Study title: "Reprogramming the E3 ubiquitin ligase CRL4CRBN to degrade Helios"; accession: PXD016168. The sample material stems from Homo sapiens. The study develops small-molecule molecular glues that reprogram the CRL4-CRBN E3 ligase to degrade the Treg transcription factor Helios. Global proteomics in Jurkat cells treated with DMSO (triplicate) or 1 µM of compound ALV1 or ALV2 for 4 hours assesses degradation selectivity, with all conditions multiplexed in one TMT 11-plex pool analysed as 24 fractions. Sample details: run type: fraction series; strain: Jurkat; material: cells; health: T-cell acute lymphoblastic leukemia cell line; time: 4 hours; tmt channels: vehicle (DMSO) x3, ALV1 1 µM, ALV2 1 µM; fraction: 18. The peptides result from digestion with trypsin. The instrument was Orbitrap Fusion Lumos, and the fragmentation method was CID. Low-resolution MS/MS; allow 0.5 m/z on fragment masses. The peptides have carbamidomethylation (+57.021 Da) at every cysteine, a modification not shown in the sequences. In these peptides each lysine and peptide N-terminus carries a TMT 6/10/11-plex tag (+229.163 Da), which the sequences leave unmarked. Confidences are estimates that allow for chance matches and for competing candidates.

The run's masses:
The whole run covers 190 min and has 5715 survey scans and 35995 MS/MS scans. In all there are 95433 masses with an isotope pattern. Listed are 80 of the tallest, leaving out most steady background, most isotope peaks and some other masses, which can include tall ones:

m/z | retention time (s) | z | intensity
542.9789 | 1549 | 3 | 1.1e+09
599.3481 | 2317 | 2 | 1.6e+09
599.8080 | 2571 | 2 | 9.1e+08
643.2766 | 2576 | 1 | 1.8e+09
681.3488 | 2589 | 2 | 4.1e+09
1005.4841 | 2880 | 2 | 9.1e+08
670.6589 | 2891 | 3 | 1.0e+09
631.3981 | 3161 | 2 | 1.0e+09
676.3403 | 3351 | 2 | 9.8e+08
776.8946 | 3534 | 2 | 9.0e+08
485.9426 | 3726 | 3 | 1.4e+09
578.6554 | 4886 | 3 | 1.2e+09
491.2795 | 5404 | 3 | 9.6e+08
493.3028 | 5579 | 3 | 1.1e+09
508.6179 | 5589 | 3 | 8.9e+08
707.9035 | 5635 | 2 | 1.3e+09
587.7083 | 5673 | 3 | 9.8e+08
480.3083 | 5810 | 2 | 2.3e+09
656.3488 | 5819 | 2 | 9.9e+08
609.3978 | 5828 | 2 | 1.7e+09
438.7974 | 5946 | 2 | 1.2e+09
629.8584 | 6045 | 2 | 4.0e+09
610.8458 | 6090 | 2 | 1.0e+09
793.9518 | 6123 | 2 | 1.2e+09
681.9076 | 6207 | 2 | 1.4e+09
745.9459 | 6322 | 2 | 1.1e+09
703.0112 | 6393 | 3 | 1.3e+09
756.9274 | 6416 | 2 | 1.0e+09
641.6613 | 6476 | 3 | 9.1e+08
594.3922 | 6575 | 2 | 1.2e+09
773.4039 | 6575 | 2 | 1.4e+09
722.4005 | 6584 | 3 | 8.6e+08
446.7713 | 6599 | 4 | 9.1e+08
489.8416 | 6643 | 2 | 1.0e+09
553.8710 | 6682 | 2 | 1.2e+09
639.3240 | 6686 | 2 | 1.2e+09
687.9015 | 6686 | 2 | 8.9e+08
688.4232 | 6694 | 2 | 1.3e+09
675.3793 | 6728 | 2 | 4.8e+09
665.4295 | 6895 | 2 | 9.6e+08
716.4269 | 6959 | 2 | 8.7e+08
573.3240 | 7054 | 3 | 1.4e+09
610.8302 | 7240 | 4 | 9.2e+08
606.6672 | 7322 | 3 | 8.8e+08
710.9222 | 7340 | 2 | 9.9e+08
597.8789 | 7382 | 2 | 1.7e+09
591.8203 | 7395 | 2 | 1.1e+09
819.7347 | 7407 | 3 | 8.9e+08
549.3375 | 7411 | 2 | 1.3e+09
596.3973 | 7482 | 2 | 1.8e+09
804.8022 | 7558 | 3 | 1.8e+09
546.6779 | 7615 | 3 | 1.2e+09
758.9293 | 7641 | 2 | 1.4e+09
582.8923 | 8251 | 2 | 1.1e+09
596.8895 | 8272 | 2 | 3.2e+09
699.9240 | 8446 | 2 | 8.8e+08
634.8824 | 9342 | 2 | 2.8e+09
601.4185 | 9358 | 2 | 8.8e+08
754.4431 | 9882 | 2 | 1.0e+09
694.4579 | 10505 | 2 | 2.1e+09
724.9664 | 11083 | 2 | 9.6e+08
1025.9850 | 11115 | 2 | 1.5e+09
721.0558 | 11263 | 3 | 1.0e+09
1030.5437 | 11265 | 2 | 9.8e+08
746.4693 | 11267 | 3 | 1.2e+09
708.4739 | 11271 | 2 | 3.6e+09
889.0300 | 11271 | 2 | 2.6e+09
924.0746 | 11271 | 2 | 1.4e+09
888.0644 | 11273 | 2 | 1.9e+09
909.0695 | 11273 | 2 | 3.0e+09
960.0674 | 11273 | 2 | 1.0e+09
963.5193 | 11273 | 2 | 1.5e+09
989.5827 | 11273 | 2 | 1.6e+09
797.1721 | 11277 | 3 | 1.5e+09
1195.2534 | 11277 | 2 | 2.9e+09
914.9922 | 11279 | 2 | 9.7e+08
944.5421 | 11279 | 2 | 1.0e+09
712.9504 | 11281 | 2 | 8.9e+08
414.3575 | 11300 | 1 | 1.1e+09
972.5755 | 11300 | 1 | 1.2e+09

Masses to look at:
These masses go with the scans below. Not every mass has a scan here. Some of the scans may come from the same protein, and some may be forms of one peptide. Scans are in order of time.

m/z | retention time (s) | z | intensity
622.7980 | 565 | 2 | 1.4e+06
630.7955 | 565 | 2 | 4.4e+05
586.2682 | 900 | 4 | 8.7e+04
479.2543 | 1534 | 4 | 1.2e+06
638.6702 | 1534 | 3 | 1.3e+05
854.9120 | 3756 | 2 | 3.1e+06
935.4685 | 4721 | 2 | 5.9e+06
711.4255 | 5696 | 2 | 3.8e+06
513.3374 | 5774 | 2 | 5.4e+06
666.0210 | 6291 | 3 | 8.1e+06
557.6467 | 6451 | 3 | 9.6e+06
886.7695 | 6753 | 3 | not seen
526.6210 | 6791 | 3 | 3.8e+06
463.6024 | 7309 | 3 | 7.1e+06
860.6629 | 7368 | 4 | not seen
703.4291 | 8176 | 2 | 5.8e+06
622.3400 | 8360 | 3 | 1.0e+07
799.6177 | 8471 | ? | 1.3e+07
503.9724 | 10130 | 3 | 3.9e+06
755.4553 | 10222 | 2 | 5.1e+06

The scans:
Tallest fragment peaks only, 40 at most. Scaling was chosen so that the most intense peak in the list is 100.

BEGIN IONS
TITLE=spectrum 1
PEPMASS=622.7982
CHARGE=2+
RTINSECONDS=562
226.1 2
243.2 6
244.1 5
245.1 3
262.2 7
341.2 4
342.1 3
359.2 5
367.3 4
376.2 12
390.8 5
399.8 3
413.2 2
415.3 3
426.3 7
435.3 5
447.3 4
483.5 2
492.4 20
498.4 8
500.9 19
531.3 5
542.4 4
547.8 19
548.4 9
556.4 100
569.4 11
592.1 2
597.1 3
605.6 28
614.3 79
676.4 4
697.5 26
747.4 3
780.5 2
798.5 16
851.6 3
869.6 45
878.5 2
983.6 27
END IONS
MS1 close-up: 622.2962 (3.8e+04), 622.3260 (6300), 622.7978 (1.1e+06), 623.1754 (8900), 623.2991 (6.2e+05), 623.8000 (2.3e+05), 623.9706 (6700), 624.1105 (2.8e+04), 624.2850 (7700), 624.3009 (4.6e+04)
Shortlist:
1. HMAQTANQD (99%)
Protein: H(+)/Cl(-) exchange transporter 3 (CLCN3, P51790)
Identified fragments:
y2 262.2
y3-NH3 359.2
b1 367.3
y3 376.2
y4 447.3
b7++ 492.4
b2 498.4
y5-NH3 531.3
y5 548.4
b8++ 556.4
b3 569.4
y6 676.4
b4 697.5
y7 747.4
b5-H2O 780.5
b5 798.5
b6-H2O 851.6
b6 869.6
y8 878.5
b7 983.6

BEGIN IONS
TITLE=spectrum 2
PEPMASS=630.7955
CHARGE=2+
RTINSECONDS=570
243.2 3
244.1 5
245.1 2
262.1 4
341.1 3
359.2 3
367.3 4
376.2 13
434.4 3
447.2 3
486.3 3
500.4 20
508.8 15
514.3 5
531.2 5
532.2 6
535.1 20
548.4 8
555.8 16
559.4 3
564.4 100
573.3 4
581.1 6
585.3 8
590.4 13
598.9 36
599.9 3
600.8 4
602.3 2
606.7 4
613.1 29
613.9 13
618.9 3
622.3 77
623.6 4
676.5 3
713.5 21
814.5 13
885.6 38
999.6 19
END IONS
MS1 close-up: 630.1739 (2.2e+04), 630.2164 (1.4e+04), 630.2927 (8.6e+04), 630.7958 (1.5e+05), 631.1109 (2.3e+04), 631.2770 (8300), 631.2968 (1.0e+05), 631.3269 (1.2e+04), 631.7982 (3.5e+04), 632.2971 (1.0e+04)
Compared with scan 1, this peptide measures about 15.99 Da heavier. Shared peaks include that scan's b1, y2, y3, y4, y5 and y6. Shifted by that mass: scan 1's b2 to 514.3, b3 to 585.3, b4 to 713.5, b5 to 814.5, b6 to 885.6.
Shortlist:
1. HM[Oxidation]AQTANQD (99%)
Protein: H(+)/Cl(-) exchange transporter 3 (CLCN3, P51790)
Identified fragments:
y2-H2O 244.1
y2 262.1
y3-NH3 359.2
b1 367.3
y3 376.2
y4 447.2
a2 486.3
b7++ 500.4
b2 514.3
y5-NH3 531.2
y5 548.4
b8++ 564.4
b3 585.3
precursor-H2O++ 622.3
y6 676.5
b4 713.5
b5 814.5
b6 885.6
b7 999.6

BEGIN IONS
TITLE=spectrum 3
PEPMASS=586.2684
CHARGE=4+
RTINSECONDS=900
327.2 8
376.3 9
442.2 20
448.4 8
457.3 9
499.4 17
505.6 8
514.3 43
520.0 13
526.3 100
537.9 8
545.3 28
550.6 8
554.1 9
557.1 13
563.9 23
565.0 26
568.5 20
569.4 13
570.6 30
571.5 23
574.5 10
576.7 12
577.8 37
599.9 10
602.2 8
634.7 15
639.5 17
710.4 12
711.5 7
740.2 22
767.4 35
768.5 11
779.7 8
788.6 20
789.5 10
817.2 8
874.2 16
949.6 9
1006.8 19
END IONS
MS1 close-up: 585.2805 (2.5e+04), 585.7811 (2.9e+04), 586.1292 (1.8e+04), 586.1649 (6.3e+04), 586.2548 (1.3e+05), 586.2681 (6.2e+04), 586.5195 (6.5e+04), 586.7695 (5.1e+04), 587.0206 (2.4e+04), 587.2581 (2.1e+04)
Shortlist:
1. PDGPGGGPGGSHMGGNYGDDRR (99%)
Protein: RNA-binding protein FUS (FUS, P35637)
Identified fragments:
b1 327.2
b2 442.2
y7++ 448.4
b3 499.4
y15+++ 526.3
b12++ 602.2
y11++ 639.5
b6 710.4
y14++ 740.2
b7 767.4
b7 isotope 768.5
y15++ 788.6
y16++ 817.2
y18++ 874.2
b20++ 1006.8

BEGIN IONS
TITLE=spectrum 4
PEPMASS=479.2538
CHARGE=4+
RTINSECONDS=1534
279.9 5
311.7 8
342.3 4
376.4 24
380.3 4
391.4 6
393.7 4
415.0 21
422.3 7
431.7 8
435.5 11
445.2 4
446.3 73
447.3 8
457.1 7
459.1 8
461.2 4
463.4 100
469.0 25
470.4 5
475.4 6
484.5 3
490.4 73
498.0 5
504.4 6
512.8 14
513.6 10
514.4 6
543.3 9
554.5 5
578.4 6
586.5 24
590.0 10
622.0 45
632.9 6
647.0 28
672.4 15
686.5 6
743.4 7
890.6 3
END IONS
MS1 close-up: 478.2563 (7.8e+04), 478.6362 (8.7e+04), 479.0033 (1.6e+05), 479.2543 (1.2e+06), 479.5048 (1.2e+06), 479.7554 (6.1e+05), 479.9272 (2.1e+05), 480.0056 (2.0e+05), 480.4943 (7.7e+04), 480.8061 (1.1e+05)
Shortlist:
1. TDPEAFHQHM[Oxidation]VK (99%)
Protein: NBAS subunit of NRZ tethering complex (NBAS, A2RRP1)
Identified fragments:
y3++ 311.7
y1 376.4
y4++ 380.3
y8+++ 415.0
y2 475.4
y10+++ 490.4
y6++ 512.8
b3 543.3
b8++ 578.4
y7++ 586.5
y8++ 622.0
b9++ 647.0
b4 672.4
y9++ 686.5
b5 743.4
b6 890.6

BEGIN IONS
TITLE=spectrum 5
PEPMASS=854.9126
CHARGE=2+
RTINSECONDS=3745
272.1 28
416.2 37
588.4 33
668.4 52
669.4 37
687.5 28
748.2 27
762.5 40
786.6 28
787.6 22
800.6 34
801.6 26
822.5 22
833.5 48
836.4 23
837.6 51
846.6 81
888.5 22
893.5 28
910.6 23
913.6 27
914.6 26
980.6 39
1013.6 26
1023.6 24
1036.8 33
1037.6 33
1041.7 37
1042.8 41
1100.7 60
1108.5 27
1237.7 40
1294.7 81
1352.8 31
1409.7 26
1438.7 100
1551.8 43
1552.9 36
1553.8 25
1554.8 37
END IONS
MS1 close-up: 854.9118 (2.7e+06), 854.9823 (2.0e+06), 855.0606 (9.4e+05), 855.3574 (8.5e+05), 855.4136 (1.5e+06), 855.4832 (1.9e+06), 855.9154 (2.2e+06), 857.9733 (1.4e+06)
Shortlist:
1. ADGENTAFLCEPR (90%)
Protein: Protein TANC1 (TANC1, Q9C0D5)
Identified fragments:
y2 272.1
b2 416.2
b7 888.5
a11 1409.7

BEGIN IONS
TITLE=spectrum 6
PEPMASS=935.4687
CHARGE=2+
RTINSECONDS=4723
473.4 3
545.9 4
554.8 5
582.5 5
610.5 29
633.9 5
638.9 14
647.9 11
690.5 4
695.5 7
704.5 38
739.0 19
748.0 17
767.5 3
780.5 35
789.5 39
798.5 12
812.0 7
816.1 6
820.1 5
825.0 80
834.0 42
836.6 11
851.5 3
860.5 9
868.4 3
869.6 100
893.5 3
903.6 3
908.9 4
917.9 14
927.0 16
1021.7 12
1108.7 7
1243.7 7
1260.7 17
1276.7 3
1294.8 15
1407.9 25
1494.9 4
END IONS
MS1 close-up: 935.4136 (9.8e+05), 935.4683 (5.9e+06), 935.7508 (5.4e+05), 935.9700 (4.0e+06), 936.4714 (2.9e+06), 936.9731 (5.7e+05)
Shortlist:
1. VGSHPEGGASWLSTAAN (99%)
Protein: Armadillo repeat-containing protein 1 (ARMC1, Q9NVT9)
Identified fragments:
b3 473.4
a4 582.5
b4 610.5
b11-H2O++ 638.9
b11++ 647.9
b12++ 704.5
b13-H2O++ 739.0
b13++ 748.0
b14-H2O++ 789.5
b14++ 798.5
b15-H2O++ 825.0
b15++ 834.0
b6 836.6
b16-H2O++ 860.5
b16++ 869.6
b7 893.5
y9-NH3 903.6
b9 1021.7
b10 1108.7
y13-NH3 1243.7
y13 1260.7
b11-H2O 1276.7
b11 1294.8
b12 1407.9
b13 1494.9

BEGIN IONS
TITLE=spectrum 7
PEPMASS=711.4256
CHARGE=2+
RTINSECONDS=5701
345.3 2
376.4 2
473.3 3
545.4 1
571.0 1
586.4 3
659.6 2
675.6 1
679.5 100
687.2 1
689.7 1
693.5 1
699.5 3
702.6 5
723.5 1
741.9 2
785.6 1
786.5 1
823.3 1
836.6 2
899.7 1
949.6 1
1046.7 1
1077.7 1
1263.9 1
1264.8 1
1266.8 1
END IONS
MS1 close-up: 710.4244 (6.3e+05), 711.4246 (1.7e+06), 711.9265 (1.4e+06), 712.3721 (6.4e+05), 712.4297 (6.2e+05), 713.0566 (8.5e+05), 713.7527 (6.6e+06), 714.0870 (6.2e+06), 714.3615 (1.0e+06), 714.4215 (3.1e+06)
Shortlist:
1. DQIISLM[Oxidation]K (90%)
Protein: Serine/threonine-protein kinase Nek1 (NEK1, Q96PY6)
Identified fragments:
y1 376.4
b2 473.3
b3 586.4
b4 699.5
precursor-H2O++ 702.6
b7 1046.7

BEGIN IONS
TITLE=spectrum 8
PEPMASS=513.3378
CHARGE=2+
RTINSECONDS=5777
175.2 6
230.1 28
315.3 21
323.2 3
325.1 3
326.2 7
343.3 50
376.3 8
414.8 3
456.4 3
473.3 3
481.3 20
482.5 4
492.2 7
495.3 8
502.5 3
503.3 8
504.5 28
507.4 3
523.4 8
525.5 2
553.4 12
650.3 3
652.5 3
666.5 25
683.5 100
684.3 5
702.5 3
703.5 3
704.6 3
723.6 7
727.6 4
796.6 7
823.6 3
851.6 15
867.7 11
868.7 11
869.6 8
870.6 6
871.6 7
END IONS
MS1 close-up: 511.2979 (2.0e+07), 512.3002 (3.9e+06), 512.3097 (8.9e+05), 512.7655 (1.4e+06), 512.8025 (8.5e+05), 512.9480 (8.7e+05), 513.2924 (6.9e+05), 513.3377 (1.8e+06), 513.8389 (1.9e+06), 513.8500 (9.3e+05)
Shortlist:
1. LPLLGQR (98%)
Protein: Torsin-3A (TOR3A, Q9H497)
Identified fragments:
y1 175.2
a1 315.3
b1 343.3
y4-NH3 456.4
y4 473.3
precursor-H2O++ 504.5
a3 525.5
b3 553.4
b4 666.5
y6 683.5
y6 isotope 684.3
b5 723.6
a6 823.6
b6 851.6

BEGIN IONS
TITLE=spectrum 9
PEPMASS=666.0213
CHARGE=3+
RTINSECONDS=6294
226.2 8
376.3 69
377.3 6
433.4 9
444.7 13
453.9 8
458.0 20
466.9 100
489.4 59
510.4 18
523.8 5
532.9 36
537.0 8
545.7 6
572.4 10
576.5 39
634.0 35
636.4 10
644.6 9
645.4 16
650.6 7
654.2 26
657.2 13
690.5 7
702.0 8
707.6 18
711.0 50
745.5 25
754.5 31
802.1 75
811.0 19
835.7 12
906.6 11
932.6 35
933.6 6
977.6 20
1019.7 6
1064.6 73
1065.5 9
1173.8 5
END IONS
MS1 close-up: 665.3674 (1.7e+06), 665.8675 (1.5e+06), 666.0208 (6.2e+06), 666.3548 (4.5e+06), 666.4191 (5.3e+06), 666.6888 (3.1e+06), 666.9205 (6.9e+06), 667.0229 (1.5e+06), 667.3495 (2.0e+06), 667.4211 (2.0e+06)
Shortlist:
1. SPEFSEASPQMSLK (99%)
Protein: Serine/threonine-protein kinase Nek1 (NEK1, Q96PY6)
Identified fragments:
y1 376.3
y1 isotope 377.3
b6++ 453.9
y6++ 466.9
y2 or b7++ 489.4
y7++ 510.4
b8-H2O++ 523.8
b8++ 532.9
y8-H2O++ 537.0
y8++ 545.7
b9-H2O++ 572.4
y3 576.5
b10-H2O++ 636.4
y10++ 654.2
b4 690.5
b11-H2O++ 702.0
y4 707.6
b11++ 711.0
b12-H2O++ 745.5
b12++ 754.5
b13-H2O++ 802.1
b13++ 811.0
y5 835.7
b6 906.6
y6 932.6
y6 isotope 933.6
b7 977.6
y7 1019.7
b8 1064.6
b8 isotope 1065.5

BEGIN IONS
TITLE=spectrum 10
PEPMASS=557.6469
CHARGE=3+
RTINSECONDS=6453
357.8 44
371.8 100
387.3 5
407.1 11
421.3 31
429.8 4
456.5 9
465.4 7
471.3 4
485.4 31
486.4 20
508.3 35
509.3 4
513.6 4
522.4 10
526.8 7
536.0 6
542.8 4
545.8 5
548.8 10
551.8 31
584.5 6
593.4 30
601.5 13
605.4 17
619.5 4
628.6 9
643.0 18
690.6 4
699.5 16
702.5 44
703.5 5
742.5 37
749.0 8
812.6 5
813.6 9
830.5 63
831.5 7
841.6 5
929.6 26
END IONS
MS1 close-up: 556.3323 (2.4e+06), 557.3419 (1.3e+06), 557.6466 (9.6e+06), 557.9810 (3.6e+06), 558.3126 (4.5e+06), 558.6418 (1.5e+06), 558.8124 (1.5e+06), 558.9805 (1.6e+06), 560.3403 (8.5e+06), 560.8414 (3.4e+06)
Shortlist:
1. MFPHVQTDVLVR (99%)
Protein: AP-4 complex subunit beta-1 (AP4B1, Q9Y6B7)
Identified fragments:
b4++ 371.8
y3 387.3
y7-H2O++ 407.1
b5++ 421.3
y8-H2O++ 456.5
y8++ 465.4
b6++ 485.4
y4 486.4
b2 508.3
b2 isotope 509.3
b7-H2O++ 526.8
b7++ 536.0
precursor-H2O+++ 551.8
b8++ 593.4
y5 601.5
b3 605.4
b9++ 643.0
b10-H2O++ 690.6
b10++ 699.5
y6 702.5
y6 isotope 703.5
b4 742.5
b11++ 749.0
y7-H2O 812.6
a5 or y7-NH3 813.6
y7 830.5
y7 isotope 831.5
b5 841.6
y8 929.6

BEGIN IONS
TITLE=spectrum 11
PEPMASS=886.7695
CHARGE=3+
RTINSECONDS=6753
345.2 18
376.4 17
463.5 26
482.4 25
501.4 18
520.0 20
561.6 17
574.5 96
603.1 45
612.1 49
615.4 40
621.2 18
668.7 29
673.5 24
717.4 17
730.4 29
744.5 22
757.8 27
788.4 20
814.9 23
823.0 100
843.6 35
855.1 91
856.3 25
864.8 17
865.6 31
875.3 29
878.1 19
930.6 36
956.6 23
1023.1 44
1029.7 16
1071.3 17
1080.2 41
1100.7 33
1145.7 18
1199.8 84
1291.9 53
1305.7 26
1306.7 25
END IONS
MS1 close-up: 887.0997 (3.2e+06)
Shortlist:
1. YYTMHLTTLCNTSLDNPTQR (99%)
Protein: ATP synthase mitochondrial F1 complex assembly factor 2 (ATPAF2, Q8N5M1)
Identified fragments:
b5++ 463.5
y4 501.4
b6++ 520.0
y5 615.4
b8++ 621.2
y6 730.4
b10++ 757.8
b4 788.4
b11++ 814.9
y7 843.6
b12++ 864.8
y8 930.6
y10 1145.7
y11 1305.7
y11 isotope 1306.7

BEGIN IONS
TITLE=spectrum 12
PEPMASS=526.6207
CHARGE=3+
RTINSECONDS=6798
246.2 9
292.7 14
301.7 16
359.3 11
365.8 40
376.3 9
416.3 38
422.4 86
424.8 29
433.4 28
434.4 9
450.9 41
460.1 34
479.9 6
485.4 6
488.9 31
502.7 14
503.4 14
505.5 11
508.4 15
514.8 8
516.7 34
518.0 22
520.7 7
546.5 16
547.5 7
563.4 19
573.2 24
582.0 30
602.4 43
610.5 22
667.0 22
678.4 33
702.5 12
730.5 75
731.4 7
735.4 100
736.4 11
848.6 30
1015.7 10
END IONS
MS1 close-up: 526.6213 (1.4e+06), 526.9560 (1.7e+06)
Shortlist:
1. DGTVQLGDFGIAR (99%)
Protein: Serine/threonine-protein kinase Nek1 (NEK1, Q96PY6)
Identified fragments:
y2 246.2
b4++ 301.7
y3 359.3
b5++ 365.8
y4 416.3
b6++ 422.4
y8++ 424.8
b7++ 450.9
y9-H2O++ 479.9
b3-H2O 485.4
y9++ 488.9
b3 503.4
b8++ 508.4
precursor-H2O+++ 520.7
y5-NH3 546.5
y5-NH3 isotope 547.5
y5 563.4
b9++ 582.0
b4 602.4
b10++ 610.5
b11++ 667.0
y6 678.4
b12++ or a5 702.5
b5 730.5
b5 isotope 731.4
y7 735.4
y7 isotope 736.4
y8 848.6
b8 1015.7

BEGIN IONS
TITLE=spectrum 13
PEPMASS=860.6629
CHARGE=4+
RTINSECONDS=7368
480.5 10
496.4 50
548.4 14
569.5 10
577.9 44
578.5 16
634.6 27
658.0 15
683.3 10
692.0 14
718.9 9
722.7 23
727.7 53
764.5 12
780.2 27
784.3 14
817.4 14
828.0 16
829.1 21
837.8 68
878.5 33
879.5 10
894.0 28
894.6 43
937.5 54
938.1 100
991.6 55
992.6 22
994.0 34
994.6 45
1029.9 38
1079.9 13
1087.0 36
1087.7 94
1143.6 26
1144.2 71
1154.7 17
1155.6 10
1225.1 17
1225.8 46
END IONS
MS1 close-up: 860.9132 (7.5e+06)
Shortlist:
1. CSASENLYLDALSLDDEPEEPPAHRPER (99%)
Protein: Microtubule cross-linking factor 1 (MTCL1, Q9Y4B5)
Identified fragments:
y8++ 480.5
b3 548.4
b9++ 634.6
y11++ 658.0
y12++ 722.7
b5 764.5
y13++ 780.2
y21+++ 817.4
y14++ 837.8
b6 878.5
b6 isotope 879.5
y15++ 894.0
y16++ 937.5
b7 991.6
b7 isotope 992.6
y17++ 994.0
y18++ 1029.9
y19++ 1087.0
y20++ 1143.6
b8 1154.7
b8 isotope 1155.6
y21++ 1225.1

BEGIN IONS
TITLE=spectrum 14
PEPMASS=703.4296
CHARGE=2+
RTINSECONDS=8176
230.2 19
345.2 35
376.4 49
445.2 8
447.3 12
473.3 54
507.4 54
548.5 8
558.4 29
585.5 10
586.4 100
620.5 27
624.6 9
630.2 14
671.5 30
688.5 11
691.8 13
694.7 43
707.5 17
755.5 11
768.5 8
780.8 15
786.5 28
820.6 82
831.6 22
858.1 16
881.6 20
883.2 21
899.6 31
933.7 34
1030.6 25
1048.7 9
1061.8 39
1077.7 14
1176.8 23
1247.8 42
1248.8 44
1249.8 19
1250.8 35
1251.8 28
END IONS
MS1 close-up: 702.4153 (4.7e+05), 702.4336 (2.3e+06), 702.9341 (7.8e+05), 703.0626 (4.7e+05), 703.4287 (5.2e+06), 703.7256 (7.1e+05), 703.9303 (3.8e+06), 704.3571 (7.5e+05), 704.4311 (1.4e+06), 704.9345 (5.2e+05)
Relative to scan 7, this peptide measures about 15.99 Da lighter. Recurring here: that scan's b2, b3 and y1. Moved by the same mass: scan 7's b7 to 1030.6.
Shortlist:
1. DQIISLMK (99%)
Protein: Serine/threonine-protein kinase Nek1 (NEK1, Q96PY6)
Identified fragments:
b1 345.2
y1 376.4
b2 473.3
y2 507.4
a3 558.4
b3 586.4
y3 620.5
a4 671.5
precursor-H2O++ 694.7
y4 707.5
b5-H2O 768.5
b5 786.5
y5 820.6
b6-H2O 881.6
b6 899.6
y6 933.7
b7 1030.6
y7 1061.8

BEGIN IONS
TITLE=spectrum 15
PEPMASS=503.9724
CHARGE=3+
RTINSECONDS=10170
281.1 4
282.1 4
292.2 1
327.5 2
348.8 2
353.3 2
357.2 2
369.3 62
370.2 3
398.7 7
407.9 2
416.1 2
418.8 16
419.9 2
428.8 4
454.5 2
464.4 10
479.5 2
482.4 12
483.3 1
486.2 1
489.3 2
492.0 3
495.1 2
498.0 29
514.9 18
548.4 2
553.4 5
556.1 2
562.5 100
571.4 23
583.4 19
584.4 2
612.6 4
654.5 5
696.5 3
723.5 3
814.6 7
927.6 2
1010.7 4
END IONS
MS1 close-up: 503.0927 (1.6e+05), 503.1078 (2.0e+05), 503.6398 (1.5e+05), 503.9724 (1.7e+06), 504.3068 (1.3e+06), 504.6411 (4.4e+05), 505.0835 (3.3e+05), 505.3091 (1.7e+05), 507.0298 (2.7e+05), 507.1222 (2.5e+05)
Shortlist:
1. LPITCLTIPPR (99%)
Protein: Serine/threonine-protein kinase PLK1 (PLK1, P53350)
Identified fragments:
y3 369.3
y3 isotope 370.2
b5-H2O++ 398.7
b5++ 407.9
y7++ 428.8
b6++ or y4-H2O 464.4
y8++ 479.5
y4 482.4
y4 isotope 483.3
precursor-H2O+++ 498.0
b7++ 514.9
b3 553.4
b8-H2O++ 562.5
b8++ 571.4
y5 583.4
y5 isotope 584.4
b4 654.5
y6 696.5
b5 814.6
b6 927.6
b7-H2O 1010.7

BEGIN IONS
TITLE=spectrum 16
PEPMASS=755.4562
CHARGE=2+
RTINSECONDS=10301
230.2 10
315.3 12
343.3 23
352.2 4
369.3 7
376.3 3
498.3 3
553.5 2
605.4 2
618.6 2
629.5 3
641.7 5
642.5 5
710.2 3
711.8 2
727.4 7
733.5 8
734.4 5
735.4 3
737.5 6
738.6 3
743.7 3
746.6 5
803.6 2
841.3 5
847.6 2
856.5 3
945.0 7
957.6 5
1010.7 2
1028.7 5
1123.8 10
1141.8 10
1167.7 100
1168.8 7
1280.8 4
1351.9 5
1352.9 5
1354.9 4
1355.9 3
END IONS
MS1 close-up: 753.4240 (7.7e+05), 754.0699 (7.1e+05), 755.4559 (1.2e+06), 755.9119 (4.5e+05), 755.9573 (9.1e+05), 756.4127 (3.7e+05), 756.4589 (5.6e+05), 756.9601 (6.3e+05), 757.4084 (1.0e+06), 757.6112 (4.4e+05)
Shortlist:
1. LPITCLTIPPR (99%)
Protein: Serine/threonine-protein kinase PLK1 (PLK1, P53350)
Identified fragments:
a1 315.3
b1 343.3
y3-NH3 352.2
y3 369.3
b3 553.5
precursor-H2O++ 746.6
y7 856.5
y8 957.6
b7-H2O 1010.7
b7 1028.7
b8-H2O 1123.8
b8 1141.8
y10 1167.7
y10 isotope 1168.8

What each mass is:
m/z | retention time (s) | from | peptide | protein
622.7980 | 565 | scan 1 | HMAQTANQD | CLCN3
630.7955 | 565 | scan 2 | HM[Oxidation]AQTANQD | CLCN3
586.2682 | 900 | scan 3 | PDGPGGGPGGSHMGGNYGDDRR | FUS
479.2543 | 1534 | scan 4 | TDPEAFHQHM[Oxidation]VK | NBAS
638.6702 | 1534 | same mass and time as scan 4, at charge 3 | TDPEAFHQHM[Oxidation]VK | NBAS
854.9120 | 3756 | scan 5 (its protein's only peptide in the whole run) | ADGENTAFLCEPR | TANC1 (rests on one peptide)
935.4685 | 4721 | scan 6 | VGSHPEGGASWLSTAAN | ARMC1
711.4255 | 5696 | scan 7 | DQIISLM[Oxidation]K | NEK1
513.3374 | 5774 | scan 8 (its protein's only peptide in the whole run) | LPLLGQR | TOR3A (rests on one peptide)
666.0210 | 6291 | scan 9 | SPEFSEASPQMSLK | NEK1
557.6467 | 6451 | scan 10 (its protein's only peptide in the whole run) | MFPHVQTDVLVR | AP4B1 (rests on one peptide)
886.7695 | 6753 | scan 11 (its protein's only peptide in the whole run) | YYTMHLTTLCNTSLDNPTQR | ATPAF2 (rests on one peptide)
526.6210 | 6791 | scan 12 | DGTVQLGDFGIAR | NEK1
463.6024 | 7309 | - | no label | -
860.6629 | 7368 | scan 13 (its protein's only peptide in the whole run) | CSASENLYLDALSLDDEPEEPPAHRPER | MTCL1 (rests on one peptide)
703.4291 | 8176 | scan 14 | DQIISLMK | NEK1
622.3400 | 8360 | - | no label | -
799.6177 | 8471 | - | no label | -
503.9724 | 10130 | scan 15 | LPITCLTIPPR | PLK1
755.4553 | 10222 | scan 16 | LPITCLTIPPR | PLK1

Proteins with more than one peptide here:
- Scans 7, 9, 12 and 14: 3 peptides of Serine/threonine-protein kinase Nek1 (NEK1, Q96PY6). These scans cover residues 139-151, 379-386 and 874-887 of its 1258 residues.